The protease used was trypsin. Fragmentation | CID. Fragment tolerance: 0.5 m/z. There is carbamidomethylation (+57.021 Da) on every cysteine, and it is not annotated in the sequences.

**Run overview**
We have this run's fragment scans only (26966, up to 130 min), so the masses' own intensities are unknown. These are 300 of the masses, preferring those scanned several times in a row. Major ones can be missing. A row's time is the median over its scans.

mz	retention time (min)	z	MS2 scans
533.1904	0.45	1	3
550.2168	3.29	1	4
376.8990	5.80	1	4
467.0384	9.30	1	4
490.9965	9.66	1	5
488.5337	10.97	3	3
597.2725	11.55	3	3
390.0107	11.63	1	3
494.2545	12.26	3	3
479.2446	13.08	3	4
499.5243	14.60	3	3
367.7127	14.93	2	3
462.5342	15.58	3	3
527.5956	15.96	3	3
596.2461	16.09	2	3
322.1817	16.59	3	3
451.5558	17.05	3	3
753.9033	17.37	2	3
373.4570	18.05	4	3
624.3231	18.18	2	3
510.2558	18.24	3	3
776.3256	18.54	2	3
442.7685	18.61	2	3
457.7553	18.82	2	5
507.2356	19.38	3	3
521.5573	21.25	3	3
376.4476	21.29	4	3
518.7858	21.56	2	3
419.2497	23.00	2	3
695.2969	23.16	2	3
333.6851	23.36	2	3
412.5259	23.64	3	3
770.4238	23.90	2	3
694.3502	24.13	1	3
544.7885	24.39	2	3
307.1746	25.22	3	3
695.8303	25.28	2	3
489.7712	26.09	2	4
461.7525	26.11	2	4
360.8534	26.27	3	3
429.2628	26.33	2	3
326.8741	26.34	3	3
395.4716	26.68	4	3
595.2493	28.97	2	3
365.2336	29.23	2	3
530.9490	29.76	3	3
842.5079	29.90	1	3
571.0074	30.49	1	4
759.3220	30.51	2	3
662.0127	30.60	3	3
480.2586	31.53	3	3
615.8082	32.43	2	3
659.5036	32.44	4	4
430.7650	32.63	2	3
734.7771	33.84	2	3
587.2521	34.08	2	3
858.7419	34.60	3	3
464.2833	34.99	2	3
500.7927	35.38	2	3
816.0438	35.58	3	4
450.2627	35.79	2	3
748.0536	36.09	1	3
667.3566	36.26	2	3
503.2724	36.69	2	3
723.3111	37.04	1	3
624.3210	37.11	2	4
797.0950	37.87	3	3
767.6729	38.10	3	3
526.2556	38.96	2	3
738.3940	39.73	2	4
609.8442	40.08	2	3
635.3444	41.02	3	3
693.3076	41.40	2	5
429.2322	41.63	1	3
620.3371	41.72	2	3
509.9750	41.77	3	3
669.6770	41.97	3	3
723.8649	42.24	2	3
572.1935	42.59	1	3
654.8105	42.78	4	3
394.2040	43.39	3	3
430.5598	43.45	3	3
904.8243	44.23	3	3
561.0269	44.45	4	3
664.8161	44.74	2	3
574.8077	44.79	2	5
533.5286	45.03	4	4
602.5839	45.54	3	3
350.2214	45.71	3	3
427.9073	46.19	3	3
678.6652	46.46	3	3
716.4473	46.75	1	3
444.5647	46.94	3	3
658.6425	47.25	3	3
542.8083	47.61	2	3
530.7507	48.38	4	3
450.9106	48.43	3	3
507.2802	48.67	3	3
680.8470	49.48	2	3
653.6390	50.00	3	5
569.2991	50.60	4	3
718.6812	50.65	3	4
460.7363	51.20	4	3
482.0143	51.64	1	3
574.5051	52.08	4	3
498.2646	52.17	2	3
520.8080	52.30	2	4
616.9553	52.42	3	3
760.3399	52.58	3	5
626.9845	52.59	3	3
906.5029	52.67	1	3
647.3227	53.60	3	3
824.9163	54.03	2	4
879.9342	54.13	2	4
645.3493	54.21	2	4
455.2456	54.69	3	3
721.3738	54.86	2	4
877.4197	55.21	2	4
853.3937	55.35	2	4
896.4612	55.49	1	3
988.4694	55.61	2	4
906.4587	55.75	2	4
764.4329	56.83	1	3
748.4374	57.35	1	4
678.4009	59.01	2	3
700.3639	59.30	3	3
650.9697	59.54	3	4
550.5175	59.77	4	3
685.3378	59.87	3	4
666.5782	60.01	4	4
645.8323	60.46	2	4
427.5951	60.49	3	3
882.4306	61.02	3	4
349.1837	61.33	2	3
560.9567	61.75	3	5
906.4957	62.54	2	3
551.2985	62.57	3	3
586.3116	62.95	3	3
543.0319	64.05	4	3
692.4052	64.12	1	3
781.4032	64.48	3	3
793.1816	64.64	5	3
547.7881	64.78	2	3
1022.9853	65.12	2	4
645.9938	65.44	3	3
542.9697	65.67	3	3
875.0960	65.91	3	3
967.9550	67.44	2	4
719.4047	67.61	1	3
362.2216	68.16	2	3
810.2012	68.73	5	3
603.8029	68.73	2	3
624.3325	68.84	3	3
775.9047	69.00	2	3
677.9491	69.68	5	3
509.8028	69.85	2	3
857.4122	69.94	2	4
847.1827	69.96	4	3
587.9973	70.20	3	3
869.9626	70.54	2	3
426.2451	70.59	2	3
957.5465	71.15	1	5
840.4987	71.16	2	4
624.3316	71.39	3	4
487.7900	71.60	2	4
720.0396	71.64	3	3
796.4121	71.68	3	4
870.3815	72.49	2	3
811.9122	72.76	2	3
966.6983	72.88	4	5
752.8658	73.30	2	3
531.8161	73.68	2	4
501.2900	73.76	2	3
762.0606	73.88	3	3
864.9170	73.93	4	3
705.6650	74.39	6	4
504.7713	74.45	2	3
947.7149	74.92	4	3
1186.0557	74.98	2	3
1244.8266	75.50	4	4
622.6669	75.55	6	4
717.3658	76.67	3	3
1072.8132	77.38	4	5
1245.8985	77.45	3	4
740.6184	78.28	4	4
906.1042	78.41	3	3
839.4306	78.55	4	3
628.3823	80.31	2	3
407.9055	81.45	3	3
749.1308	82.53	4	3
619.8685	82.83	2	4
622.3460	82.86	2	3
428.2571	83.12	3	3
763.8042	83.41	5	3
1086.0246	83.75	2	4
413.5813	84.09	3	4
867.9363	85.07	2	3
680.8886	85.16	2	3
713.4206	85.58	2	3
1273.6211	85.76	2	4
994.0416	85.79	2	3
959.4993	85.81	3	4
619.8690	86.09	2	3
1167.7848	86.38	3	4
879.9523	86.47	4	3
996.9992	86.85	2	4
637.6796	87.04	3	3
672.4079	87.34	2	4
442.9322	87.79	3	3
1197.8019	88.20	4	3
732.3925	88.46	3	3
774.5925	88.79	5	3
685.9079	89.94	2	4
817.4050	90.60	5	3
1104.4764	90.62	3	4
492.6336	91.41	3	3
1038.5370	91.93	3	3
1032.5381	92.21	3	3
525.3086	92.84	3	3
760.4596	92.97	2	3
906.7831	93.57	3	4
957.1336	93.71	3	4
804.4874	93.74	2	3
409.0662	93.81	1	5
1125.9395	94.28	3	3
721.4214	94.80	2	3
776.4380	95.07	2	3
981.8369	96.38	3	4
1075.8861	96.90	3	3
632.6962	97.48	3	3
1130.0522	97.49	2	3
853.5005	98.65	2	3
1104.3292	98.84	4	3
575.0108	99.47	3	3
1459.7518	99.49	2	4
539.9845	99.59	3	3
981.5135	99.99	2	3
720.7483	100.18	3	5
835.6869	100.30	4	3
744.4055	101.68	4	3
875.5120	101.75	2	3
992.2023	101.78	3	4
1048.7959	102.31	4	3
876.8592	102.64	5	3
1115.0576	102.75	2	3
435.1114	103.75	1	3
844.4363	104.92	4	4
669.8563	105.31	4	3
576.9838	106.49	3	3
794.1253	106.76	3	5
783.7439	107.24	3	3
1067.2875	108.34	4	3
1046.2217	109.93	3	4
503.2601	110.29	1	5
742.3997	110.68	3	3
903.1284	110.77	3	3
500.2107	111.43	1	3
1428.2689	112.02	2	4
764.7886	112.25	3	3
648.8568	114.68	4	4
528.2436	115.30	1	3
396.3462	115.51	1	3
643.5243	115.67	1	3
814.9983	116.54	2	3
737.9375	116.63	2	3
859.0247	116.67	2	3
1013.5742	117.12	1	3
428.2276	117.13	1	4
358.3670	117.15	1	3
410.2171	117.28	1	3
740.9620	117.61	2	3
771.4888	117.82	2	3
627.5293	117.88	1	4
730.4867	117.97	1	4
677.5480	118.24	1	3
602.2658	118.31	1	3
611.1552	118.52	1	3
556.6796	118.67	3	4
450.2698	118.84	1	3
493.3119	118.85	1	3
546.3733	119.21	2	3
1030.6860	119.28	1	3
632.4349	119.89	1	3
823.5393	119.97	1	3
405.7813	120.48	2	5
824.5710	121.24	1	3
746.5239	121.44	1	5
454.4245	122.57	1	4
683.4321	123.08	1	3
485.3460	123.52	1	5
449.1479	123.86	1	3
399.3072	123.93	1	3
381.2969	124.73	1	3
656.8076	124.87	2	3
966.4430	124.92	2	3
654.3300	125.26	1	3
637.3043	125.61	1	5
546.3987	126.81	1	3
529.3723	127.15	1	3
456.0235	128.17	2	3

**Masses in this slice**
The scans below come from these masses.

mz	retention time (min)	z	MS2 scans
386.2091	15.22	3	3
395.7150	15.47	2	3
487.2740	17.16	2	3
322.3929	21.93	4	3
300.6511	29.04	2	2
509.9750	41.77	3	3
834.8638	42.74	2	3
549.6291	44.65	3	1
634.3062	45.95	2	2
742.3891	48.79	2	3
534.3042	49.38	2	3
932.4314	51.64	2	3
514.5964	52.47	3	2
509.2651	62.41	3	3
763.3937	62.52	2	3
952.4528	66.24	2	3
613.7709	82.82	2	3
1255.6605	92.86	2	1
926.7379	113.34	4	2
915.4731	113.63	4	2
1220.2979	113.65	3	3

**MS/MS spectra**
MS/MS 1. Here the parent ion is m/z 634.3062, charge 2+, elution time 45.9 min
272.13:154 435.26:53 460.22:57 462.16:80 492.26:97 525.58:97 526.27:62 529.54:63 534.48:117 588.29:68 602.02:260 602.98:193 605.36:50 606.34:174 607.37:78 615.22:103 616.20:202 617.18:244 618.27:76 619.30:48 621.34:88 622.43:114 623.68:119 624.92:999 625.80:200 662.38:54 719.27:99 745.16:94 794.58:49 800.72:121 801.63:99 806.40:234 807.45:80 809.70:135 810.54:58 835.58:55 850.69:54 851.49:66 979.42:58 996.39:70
Ranked matches:
* AENFSLNGYPR [confident]
What each peak is:
272.13: y2
435.26: y3
462.16: b4
492.26: y4
534.48: y9²⁺
588.29: y5-H2O
606.34: y5
607.37: y5 isotope
624.92: parent-H2O²⁺
662.38: b6
719.27: y6
806.40: y7
807.45: y7 isotope
979.42: b9-NH3
996.39: b9

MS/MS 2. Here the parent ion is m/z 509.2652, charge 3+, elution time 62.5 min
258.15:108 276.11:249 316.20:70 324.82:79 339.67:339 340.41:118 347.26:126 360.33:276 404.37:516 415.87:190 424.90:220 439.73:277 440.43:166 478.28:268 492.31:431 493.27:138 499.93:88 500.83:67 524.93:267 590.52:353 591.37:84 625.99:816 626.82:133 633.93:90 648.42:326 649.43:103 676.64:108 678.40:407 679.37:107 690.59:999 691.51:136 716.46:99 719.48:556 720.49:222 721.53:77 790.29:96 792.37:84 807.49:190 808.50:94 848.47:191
Ranked matches:
* HGLALWEAK(ac)MAEK [confident]
What each peak is:
258.15: y2-H2O
276.11: y2
324.82: y5²⁺
339.67: b6²⁺
347.26: y3
360.33: y6²⁺
404.37: b7²⁺
415.87: y7-H2O²⁺
424.90: y7²⁺
439.73: b8²⁺
478.28: y4
492.31: b5
493.27: b5 isotope
524.93: b9²⁺
590.52: b10²⁺
625.99: b11²⁺
648.42: y5
649.43: y5 isotope
678.40: b6
679.37: b6 isotope
690.59: b12²⁺
719.48: y6
720.49: y6 isotope
807.49: b7
808.50: b7 isotope
848.47: y7

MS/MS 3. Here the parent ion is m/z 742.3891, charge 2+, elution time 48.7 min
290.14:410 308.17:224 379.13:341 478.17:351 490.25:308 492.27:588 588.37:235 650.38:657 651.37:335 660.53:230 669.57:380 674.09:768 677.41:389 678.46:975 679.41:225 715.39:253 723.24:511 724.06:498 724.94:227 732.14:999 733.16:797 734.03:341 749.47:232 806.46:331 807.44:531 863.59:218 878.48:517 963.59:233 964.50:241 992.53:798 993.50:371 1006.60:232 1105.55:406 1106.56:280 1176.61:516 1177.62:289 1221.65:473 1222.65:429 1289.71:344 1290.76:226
Against scan 2, this peptide measures about 42.01 Da lighter. Recurring here: that scan's b5, b6, b7 and y4. Shifted by that mass, divided by the ion's charge: scan 2's b12²⁺ to 669.57, y6 to 677.41, y7 to 806.46.
Ranked matches:
* HGLALWEAKMAEK [confident]
What each peak is:
290.14: b3-H2O
308.17: b3
379.13: b4
478.17: y4
492.27: b5
588.37: y5-H2O
669.57: b12²⁺
674.09: y12²⁺
677.41: y6
678.46: b6
679.41: b6 isotope
806.46: y7
807.44: b7
878.48: b8
992.53: y8
993.50: y8 isotope
1006.60: b9
1105.55: y9
1106.56: y9 isotope
1176.61: y10
1177.62: y10 isotope
1289.71: y11
1290.76: y11 isotope

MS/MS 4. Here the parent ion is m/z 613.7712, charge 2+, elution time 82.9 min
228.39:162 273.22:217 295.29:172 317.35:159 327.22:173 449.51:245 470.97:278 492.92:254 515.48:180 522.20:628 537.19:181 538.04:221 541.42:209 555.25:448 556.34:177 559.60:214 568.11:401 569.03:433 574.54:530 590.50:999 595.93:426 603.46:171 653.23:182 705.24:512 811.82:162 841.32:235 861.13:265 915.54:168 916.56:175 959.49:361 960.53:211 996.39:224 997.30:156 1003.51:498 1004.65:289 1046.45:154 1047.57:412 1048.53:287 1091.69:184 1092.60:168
Ranked matches:
* AQWSTMCMLV [likely]
What each peak is:
522.20: y4
653.23: y5
705.24: b6
841.32: y7
996.39: b8
997.30: b8 isotope

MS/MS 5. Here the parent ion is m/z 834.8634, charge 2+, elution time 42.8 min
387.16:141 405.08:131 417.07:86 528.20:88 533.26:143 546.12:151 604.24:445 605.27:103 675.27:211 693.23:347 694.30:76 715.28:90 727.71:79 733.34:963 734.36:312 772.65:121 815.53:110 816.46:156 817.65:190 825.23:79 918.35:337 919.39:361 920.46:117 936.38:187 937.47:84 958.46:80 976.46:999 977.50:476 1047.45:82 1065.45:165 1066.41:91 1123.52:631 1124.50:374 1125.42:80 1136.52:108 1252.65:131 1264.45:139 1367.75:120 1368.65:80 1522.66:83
Ranked matches:
* SDVDEFGSVEAQEEK [confident]
What each peak is:
387.16: y3-H2O
405.08: y3
417.07: b4
528.20: b5-H2O
533.26: y4
546.12: b5
604.24: y5
605.27: y5 isotope
675.27: b6-H2O
693.23: b6
694.30: b6 isotope
715.28: y6-H2O
733.34: y6
734.36: y6 isotope
918.35: b9-H2O
919.39: y8
920.46: y8 isotope
936.38: b9
937.47: b9 isotope
958.46: y9-H2O
976.46: y9
977.50: y9 isotope
1047.45: b10-H2O
1065.45: b10
1066.41: b10 isotope
1123.52: y10
1124.50: y10 isotope
1136.52: b11
1252.65: y11
1264.45: b12
1367.75: y12
1368.65: y12 isotope
1522.66: b14

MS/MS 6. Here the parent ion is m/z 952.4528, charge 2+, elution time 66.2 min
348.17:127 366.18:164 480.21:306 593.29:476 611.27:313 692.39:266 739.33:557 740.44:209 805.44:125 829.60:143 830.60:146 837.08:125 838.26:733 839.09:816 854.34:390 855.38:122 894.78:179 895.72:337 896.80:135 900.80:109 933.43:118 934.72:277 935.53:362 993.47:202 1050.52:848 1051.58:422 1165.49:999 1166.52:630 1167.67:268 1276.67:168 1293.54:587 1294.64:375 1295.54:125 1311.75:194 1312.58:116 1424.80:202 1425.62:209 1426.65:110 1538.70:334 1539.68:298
Ranked matches: no reliable match

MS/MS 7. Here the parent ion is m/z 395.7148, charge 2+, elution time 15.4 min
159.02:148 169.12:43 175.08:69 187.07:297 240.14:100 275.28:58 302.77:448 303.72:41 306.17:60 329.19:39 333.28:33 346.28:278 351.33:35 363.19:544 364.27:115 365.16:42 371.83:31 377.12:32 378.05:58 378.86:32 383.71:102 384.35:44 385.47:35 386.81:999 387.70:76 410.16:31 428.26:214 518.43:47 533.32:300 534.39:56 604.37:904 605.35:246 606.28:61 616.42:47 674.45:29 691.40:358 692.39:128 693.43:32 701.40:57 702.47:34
Ranked matches:
* VSAK(ac)GMR [confident]
What each peak is:
159.02: a2
169.12: b2-H2O
175.08: y1
187.07: b2
240.14: b3-H2O
302.77: y5²⁺
306.17: y2
346.28: y6²⁺
363.19: y3
364.27: y3 isotope
386.81: parent-H2O²⁺
410.16: b4-H2O
428.26: b4
533.32: y4
534.39: y4 isotope
604.37: y5
605.35: y5 isotope
616.42: b6
691.40: y6
692.39: y6 isotope

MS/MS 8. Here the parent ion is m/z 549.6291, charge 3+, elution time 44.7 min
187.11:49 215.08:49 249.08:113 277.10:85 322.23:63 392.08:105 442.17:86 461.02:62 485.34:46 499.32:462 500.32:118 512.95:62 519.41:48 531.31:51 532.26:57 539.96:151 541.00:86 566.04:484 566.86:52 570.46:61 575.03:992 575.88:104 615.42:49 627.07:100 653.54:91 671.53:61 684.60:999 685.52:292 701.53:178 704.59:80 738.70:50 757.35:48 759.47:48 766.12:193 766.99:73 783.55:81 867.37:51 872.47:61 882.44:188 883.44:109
Ranked matches: no confident match

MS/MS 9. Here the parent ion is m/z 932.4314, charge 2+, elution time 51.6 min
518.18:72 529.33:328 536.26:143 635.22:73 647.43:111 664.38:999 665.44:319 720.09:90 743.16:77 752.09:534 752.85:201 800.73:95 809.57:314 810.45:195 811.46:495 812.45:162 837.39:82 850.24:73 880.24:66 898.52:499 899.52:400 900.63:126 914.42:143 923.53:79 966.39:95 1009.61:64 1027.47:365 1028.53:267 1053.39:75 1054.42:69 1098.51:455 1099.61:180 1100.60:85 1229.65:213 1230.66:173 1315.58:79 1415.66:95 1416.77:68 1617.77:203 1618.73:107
Ranked matches:
* FVDSGEMAESFPYRTK [confident]
What each peak is:
635.22: b6
647.43: y5-NH3
664.38: y5
665.44: y5 isotope
752.09: y13²⁺
809.57: y14²⁺
811.46: y6
812.45: y6 isotope
837.39: b8
898.52: y7
923.53: parent-H2O²⁺
966.39: b9
1009.61: y8-H2O
1027.47: y8
1028.53: y8 isotope
1053.39: b10
1098.51: y9
1099.61: y9 isotope
1229.65: y10
1230.66: y10 isotope
1415.66: y12
1416.77: y12 isotope
1617.77: y14
1618.73: y14 isotope

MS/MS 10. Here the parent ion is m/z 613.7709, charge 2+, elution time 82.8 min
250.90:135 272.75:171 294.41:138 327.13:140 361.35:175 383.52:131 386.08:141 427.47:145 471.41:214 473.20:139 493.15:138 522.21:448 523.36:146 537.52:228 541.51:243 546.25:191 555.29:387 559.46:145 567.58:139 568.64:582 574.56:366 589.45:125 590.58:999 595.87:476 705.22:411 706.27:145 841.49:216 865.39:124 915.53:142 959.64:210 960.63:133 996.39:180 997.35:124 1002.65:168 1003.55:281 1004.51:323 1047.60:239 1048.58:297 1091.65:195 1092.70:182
Ranked matches:
* AQWSTMCMLV [confident]
What each peak is:
386.08: b3
473.20: b4
522.21: y4
523.36: y4 isotope
574.56: b5
705.22: b6
706.27: b6 isotope
841.49: y7
865.39: b7
996.39: b8
997.35: b8 isotope

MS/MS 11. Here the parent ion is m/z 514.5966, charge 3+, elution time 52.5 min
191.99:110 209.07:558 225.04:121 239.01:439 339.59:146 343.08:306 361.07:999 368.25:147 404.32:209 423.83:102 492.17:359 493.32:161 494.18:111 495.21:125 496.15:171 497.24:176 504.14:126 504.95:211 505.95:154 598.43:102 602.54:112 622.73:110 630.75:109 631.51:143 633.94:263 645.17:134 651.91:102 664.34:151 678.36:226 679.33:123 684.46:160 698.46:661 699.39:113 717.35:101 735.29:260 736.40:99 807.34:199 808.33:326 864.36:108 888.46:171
Relative to scan 2, the neutral mass is about 15.99 Da heavier. Shared peaks include that scan's b5, b6, b6²⁺, b7 and b7²⁺. Moved by the same mass, divided by the ion's charge: that scan's b10²⁺ to 598.43, b11²⁺ to 633.94, b12²⁺ to 698.46, y5 to 664.34, y6 to 735.29.
Ranked matches:
* HGLALWEAK(ac)M(ox)AEK [confident]
What each peak is:
339.59: b6²⁺
361.07: b4-H2O
368.25: y6²⁺
404.32: b7²⁺
492.17: b5
493.32: b5 isotope
598.43: b10²⁺
633.94: b11²⁺
664.34: y5
678.36: b6
679.33: b6 isotope
698.46: b12²⁺
735.29: y6
736.40: y6 isotope
807.34: b7
864.36: y7

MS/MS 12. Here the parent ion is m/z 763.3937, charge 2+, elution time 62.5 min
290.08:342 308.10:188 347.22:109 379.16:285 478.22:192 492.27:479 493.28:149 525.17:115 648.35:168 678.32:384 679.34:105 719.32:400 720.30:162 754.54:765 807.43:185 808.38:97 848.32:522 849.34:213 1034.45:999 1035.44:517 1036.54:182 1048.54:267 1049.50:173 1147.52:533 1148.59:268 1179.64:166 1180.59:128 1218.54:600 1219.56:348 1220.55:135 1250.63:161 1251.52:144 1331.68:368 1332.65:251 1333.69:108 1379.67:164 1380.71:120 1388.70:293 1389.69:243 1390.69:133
Same neutral mass as scan 2, in a different charge state and at about the same time. Recurring here: that scan's b5, b6, b7, y3, y4, y5, y6 and y7.
Ranked matches:
* HGLALWEAK(ac)MAEK [confident]
What each peak is:
290.08: b3-H2O
308.10: b3
347.22: y3
379.16: b4
478.22: y4
492.27: b5
493.28: b5 isotope
648.35: y5
678.32: b6
679.34: b6 isotope
719.32: y6
720.30: y6 isotope
754.54: parent-H2O²⁺
807.43: b7
808.38: b7 isotope
848.32: y7
849.34: y7 isotope
1034.45: y8
1035.44: y8 isotope
1048.54: b9
1049.50: b9 isotope
1147.52: y9
1148.59: y9 isotope
1179.64: b10
1180.59: b10 isotope
1218.54: y10
1219.56: y10 isotope
1250.63: b11
1251.52: b11 isotope
1331.68: y11
1332.65: y11 isotope
1379.67: b12
1380.71: b12 isotope
1388.70: y12
1389.69: y12 isotope

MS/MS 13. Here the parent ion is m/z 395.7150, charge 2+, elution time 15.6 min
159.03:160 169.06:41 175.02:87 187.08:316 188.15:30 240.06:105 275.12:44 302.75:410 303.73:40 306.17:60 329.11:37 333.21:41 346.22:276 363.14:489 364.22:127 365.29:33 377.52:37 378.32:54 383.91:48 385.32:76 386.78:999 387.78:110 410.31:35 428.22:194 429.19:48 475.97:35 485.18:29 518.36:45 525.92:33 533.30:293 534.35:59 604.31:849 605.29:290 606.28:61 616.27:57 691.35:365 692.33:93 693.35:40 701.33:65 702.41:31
Same precursor as scan 7 and at about the same time. Recurring here: scan 7's b6, y1, y2, y3, y4, y5, y5²⁺ and y6.
Ranked matches:
* VSAK(ac)GMR [confident]
What each peak is:
159.03: a2
169.06: b2-H2O
175.02: y1
187.08: b2
240.06: b3-H2O
302.75: y5²⁺
306.17: y2
346.22: y6²⁺ or y3-NH3
363.14: y3
364.22: y3 isotope
386.78: parent-H2O²⁺
410.31: b4-H2O
428.22: b4
429.19: b4 isotope
485.18: b5
533.30: y4
534.35: y4 isotope
604.31: y5
605.29: y5 isotope
616.27: b6
691.35: y6
692.33: y6 isotope

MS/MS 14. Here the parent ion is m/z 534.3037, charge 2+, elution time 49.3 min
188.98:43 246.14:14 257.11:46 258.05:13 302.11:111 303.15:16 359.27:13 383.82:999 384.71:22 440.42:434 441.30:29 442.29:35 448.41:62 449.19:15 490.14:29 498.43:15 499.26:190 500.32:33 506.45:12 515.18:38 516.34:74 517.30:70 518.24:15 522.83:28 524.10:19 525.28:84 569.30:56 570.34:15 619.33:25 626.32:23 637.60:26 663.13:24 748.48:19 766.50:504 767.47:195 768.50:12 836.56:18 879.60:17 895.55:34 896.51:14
Ranked matches:
* GMLPK(ac)GPLGR [confident]
What each peak is:
188.98: b2
302.11: b3
383.82: y7²⁺
440.42: y8²⁺
442.29: y4
499.26: y5
500.32: y5 isotope
525.28: parent-H2O²⁺
569.30: b5
570.34: b5 isotope
626.32: b6
766.50: y7
767.47: y7 isotope

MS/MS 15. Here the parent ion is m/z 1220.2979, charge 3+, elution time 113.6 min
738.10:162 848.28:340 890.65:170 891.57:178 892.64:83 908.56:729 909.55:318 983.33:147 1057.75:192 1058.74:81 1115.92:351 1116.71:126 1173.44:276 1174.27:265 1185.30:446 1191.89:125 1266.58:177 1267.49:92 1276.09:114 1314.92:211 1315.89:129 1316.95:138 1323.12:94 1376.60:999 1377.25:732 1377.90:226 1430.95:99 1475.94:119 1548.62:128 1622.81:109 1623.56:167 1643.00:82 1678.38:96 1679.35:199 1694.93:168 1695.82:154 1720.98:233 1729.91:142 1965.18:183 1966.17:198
Ranked matches:
* LIAGPAANSLPPIVDPDPLIPCDLMDGRDAFLTLA [possible]
What each peak is:
848.28: y15²⁺
890.65: b10-H2O
891.57: b10-NH3
892.64: b10-NH3 isotope
908.56: b10
909.55: b10 isotope
983.33: b20²⁺
1115.92: y20²⁺
1173.44: y21²⁺
1314.92: b14
1315.89: b14 isotope
1376.60: y25²⁺
1377.25: b27²⁺
1548.62: b30²⁺
1678.38: b32²⁺
1694.93: y15
1695.82: y15 isotope
1965.18: b20
1966.17: b20 isotope

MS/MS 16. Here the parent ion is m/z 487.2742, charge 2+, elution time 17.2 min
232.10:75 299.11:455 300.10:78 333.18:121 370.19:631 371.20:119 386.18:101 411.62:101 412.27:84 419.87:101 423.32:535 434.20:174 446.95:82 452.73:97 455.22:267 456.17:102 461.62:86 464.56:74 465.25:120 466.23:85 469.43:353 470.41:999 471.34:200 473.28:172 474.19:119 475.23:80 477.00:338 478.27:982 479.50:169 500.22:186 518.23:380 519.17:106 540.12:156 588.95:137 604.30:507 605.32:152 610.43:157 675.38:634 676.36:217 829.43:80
Ranked matches:
* GAK(ac)AIGTTGR [confident]
What each peak is:
232.10: y2
299.11: b3
333.18: y3
370.19: b4
371.20: b4 isotope
423.32: y8²⁺
434.20: y4
465.25: b5-H2O
478.27: parent-H2O²⁺
604.30: y6
605.32: y6 isotope
675.38: y7
676.36: y7 isotope

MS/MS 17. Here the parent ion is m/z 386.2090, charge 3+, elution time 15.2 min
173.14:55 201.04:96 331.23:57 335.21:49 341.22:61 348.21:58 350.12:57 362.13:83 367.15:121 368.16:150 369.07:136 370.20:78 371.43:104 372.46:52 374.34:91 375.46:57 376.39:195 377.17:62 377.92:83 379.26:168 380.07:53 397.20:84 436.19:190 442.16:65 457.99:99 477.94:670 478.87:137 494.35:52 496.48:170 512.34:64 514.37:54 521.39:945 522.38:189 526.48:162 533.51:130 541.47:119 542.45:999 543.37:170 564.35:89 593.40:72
Ranked matches:
* AMAAVPQDVVR [likely]
What each peak is:
335.21: b7²⁺
477.94: y9²⁺
541.47: b6

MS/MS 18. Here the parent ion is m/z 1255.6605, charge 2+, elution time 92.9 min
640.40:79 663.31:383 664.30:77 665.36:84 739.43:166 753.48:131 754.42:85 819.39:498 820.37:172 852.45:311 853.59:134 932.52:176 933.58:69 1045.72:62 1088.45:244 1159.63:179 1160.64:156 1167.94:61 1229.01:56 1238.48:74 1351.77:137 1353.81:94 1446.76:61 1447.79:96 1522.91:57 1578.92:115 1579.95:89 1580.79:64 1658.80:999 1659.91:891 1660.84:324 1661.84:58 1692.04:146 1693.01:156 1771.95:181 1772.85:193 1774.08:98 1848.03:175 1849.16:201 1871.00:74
Ranked matches:
* VAALVGEVLPDGMVNIIGVGSCPSR [probable]
What each peak is:
640.40: b7
663.31: y6
664.30: y6 isotope
739.43: b8
819.39: y8
820.37: y8 isotope
852.45: b9
853.59: b9 isotope
932.52: y9
933.58: y9 isotope
1045.72: y10
1159.63: y11
1160.64: y11 isotope
1351.77: b14
1446.76: y14
1447.79: b15-H2O
1578.92: b16
1579.95: b16 isotope
1658.80: y16
1659.91: y16 isotope
1692.04: b17
1693.01: b17 isotope
1771.95: y17
1772.85: y17 isotope
1848.03: b19
1849.16: b19 isotope
1871.00: y18

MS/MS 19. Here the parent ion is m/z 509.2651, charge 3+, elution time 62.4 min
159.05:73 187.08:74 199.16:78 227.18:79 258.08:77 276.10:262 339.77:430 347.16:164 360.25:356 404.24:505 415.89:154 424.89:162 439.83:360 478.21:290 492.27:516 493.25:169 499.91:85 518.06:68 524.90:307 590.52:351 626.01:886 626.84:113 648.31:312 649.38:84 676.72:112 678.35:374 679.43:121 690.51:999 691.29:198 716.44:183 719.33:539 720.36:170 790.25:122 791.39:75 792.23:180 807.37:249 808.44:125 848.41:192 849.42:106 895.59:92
Same precursor as scan 2 and at about the same time. Recurring here: that scan's y2, y3, y4, y5, y6, y6²⁺, y7 and y7²⁺.
Ranked matches:
* HGLALWEAK(ac)MAEK [confident]
What each peak is:
159.05: immonium W
258.08: y2-H2O
276.10: y2
339.77: b6²⁺
347.16: y3
360.25: y6²⁺
404.24: b7²⁺
415.89: y7-H2O²⁺
424.89: y7²⁺
439.83: b8²⁺
478.21: y4
492.27: b5
493.25: b5 isotope
518.06: y8²⁺
524.90: b9²⁺
590.52: b10²⁺
626.01: b11²⁺
648.31: y5
649.38: y5 isotope
678.35: b6
679.43: b6 isotope
690.51: b12²⁺
719.33: y6
720.36: y6 isotope
807.37: b7
808.44: b7 isotope
848.41: y7
849.42: y7 isotope

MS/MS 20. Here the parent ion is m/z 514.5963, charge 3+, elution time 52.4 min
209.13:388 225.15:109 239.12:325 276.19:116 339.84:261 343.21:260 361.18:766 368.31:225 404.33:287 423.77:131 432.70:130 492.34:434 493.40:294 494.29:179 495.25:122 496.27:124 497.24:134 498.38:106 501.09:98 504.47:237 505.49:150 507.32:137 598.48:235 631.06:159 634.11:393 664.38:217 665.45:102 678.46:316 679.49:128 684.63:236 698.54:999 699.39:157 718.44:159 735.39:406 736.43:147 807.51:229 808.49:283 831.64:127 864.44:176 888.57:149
Same precursor as scan 11 and at about the same time. Shared peaks include that scan's b7²⁺, b10²⁺, b11²⁺, b12²⁺, y5, y6, y6²⁺ and y7.
Ranked matches:
* HGLALWEAK(ac)M(ox)AEK [confident]
What each peak is:
276.19: y2
339.84: b6²⁺
361.18: b4-H2O
368.31: y6²⁺
404.33: b7²⁺
423.77: y7-H2O²⁺
432.70: y7²⁺
492.34: b5
494.29: y4
598.48: b10²⁺
634.11: b11²⁺
664.38: y5
665.45: y5 isotope
678.46: b6
679.49: b6 isotope
698.54: b12²⁺
718.44: y6-NH3
735.39: y6
736.43: y6 isotope
807.51: b7
864.44: y7

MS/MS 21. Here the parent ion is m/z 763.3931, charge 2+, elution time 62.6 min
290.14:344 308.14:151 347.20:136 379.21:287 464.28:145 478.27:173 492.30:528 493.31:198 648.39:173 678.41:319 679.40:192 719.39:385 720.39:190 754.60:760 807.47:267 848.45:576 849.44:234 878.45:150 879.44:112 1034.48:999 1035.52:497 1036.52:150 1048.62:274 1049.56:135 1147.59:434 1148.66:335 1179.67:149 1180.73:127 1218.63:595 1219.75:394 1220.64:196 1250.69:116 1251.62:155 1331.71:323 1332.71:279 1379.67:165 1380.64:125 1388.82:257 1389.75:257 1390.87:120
Same precursor as scan 12 and at about the same time. Recurring here: scan 12's y5, y6, y7, y8, y9, y10, y11 and y12.
Ranked matches:
* HGLALWEAK(ac)MAEK [confident]
What each peak is:
290.14: b3-H2O
308.14: b3
347.20: y3
379.21: b4
464.28: a5
478.27: y4
492.30: b5
493.31: b5 isotope
648.39: y5
678.41: b6
719.39: y6
720.39: y6 isotope
754.60: parent-H2O²⁺
807.47: b7
848.45: y7
849.44: y7 isotope
878.45: b8
1034.48: y8
1035.52: y8 isotope
1048.62: b9
1049.56: b9 isotope
1147.59: y9
1148.66: y9 isotope
1179.67: b10
1180.73: b10 isotope
1218.63: y10
1219.75: y10 isotope
1250.69: b11
1331.71: y11
1332.71: y11 isotope
1379.67: b12
1380.64: b12 isotope
1388.82: y12
1389.75: y12 isotope

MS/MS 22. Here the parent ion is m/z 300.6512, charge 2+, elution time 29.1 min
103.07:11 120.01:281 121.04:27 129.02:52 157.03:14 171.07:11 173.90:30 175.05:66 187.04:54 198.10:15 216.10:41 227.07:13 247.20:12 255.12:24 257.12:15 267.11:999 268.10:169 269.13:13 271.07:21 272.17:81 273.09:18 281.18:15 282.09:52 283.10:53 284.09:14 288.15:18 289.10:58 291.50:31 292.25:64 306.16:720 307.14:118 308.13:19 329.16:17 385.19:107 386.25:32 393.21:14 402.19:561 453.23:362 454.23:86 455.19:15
Ranked matches: none found

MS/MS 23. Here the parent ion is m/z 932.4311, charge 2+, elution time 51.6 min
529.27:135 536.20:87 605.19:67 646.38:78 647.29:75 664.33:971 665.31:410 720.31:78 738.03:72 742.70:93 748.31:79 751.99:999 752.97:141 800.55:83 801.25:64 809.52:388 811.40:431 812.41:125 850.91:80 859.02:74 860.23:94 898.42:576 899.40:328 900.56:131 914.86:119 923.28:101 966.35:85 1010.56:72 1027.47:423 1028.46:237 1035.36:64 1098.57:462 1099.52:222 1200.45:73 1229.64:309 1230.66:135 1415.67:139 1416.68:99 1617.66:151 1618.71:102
Same precursor as scan 9 and at about the same time. Recurring here: that scan's y7, y8, y9, y10, y12, y13²⁺, y14 and y14²⁺.
Ranked matches:
* FVDSGEMAESFPYRTK [confident]
What each peak is:
646.38: y5-H2O
664.33: y5
665.31: y5 isotope
748.31: b7-H2O
751.99: y13²⁺
800.55: y14-H2O²⁺ or b14-NH3²⁺
809.52: y14²⁺
811.40: y6
812.41: y6 isotope
859.02: y15²⁺
898.42: y7
899.40: y7 isotope
923.28: parent-H2O²⁺
966.35: b9
1010.56: y8-NH3
1027.47: y8
1028.46: y8 isotope
1035.36: b10-H2O
1098.57: y9
1099.52: y9 isotope
1200.45: b11
1229.64: y10
1230.66: y10 isotope
1415.67: y12
1416.68: y12 isotope
1617.66: y14
1618.71: y14 isotope

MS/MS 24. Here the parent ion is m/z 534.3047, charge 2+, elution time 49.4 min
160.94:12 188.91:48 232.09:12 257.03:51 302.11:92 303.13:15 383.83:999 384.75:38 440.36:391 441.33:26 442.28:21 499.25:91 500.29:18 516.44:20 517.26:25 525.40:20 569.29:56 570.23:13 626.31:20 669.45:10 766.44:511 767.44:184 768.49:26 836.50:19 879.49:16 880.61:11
Same precursor as scan 14 and at about the same time. Shared peaks include scan 14's b3, b5, b6, y4, y5, y7, y7²⁺ and y8²⁺.
Ranked matches:
* GMLPK(ac)GPLGR [confident]
What each peak is:
188.91: b2
232.09: y2
302.11: b3
383.83: y7²⁺
440.36: y8²⁺
442.28: y4
499.25: y5
500.29: y5 isotope
569.29: b5
570.23: b5 isotope
626.31: b6
766.44: y7
767.44: y7 isotope
836.50: b8

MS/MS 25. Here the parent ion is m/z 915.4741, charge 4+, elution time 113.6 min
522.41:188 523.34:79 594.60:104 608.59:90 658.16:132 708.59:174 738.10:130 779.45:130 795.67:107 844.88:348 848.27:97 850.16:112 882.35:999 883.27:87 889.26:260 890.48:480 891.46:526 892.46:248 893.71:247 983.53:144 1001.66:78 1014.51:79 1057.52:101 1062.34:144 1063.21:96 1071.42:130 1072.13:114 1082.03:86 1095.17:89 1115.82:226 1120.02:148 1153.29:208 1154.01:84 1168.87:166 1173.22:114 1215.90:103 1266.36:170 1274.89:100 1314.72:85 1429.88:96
Ranked matches:
* LIAGPAANSLPPIVDPDPLIPCDLMDGRDAFLTLA [possible]
What each peak is:
594.60: b7
708.59: b8
795.67: b9
848.27: y15²⁺
983.53: b20²⁺
1115.82: y20²⁺
1173.22: y21²⁺
1215.90: b13
1429.88: b15

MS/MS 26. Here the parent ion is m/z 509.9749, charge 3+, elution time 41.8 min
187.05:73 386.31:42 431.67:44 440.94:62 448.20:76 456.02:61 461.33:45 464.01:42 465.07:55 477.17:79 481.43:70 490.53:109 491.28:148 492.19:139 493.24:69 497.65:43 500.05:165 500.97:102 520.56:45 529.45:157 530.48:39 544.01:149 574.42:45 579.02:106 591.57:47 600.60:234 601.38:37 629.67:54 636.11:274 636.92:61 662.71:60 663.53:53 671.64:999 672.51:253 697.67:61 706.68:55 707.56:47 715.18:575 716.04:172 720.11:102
Ranked matches:
* VSAALDKVGLLDKAK [confident]
What each peak is:
187.05: b2
461.33: y4
544.01: y10²⁺
574.42: y5
600.60: y11²⁺
636.11: y12²⁺
671.64: y13²⁺
715.18: y14²⁺

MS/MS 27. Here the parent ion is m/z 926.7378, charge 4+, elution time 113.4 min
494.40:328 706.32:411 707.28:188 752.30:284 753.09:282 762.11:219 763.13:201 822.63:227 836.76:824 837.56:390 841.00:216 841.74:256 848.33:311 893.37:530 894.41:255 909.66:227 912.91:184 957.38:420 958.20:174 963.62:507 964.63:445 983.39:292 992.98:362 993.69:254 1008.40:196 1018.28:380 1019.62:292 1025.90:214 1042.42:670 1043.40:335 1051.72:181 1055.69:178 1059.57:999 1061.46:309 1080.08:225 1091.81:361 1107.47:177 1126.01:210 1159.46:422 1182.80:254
Ranked matches:
* EVDWTQLDHVIDAVVAKIPELAGIKDAAPDATFR [probable]
What each peak is:
494.40: y4
706.32: y6
707.28: y6 isotope
762.11: b13²⁺
836.76: y16²⁺
848.33: y8
893.37: y17²⁺
957.38: y18²⁺
963.62: y9
992.98: y19²⁺
1008.40: b18-H2O²⁺
1042.42: y20²⁺
1091.81: y21²⁺ or y10
1159.46: y32³⁺

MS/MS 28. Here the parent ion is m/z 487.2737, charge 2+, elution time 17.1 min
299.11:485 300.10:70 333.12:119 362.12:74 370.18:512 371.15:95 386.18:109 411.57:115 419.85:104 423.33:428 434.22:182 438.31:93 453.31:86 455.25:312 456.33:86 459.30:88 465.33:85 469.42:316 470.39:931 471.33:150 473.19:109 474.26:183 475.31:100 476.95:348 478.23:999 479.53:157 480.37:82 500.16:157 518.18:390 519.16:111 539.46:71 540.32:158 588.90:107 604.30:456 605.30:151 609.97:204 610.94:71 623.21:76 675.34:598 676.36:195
Same precursor as scan 16 and at about the same time. Shared peaks include that scan's b3, b4, y3, y4, y6, y7 and y8²⁺.
Ranked matches:
* GAK(ac)AIGTTGR [confident]
What each peak is:
299.11: b3
333.12: y3
370.18: b4
371.15: b4 isotope
423.33: y8²⁺
434.22: y4
465.33: b5-H2O
473.19: y5-H2O
478.23: parent-H2O²⁺
540.32: b6
604.30: y6
605.30: y6 isotope
623.21: b7-H2O
675.34: y7
676.36: y7 isotope

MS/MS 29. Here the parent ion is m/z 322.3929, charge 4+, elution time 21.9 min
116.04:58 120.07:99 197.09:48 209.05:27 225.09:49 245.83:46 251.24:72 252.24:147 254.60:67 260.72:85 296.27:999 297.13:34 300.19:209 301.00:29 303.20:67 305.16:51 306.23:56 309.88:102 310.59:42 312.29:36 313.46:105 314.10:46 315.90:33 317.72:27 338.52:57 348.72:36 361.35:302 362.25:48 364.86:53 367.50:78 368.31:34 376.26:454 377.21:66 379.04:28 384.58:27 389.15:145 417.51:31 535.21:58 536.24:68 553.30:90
Ranked matches:
* CLDFCAHAHR [confident]
What each peak is:
120.07: immonium F
260.72: y4²⁺
296.27: y5²⁺
300.19: y7³⁺
312.29: y2
361.35: a3
376.26: y6²⁺
389.15: b3
536.24: b4

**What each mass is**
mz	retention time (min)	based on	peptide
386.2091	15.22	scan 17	AMAAVPQDVVR (uncertain)
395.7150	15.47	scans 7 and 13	VSAK(ac)GMR
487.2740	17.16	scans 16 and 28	GAK(ac)AIGTTGR
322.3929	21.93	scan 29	CLDFCAHAHR
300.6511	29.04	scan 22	no label
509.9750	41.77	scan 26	VSAALDKVGLLDKAK
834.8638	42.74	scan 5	SDVDEFGSVEAQEEK
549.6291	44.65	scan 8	no label
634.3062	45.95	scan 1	AENFSLNGYPR
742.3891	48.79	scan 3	HGLALWEAKMAEK
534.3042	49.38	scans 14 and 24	GMLPK(ac)GPLGR
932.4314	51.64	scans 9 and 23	FVDSGEMAESFPYRTK
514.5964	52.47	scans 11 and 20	HGLALWEAK(ac)M(ox)AEK
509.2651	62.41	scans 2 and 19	HGLALWEAK(ac)MAEK
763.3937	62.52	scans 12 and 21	HGLALWEAK(ac)MAEK
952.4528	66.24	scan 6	no label
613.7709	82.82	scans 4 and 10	AQWSTMCMLV
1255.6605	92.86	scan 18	VAALVGEVLPDGMVNIIGVGSCPSR
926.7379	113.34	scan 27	EVDWTQLDHVIDAVVAKIPELAGIKDAAPDATFR
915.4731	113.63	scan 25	LIAGPAANSLPPIVDPDPLIPCDLMDGRDAFLTLA (uncertain)
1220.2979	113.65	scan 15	LIAGPAANSLPPIVDPDPLIPCDLMDGRDAFLTLA (uncertain)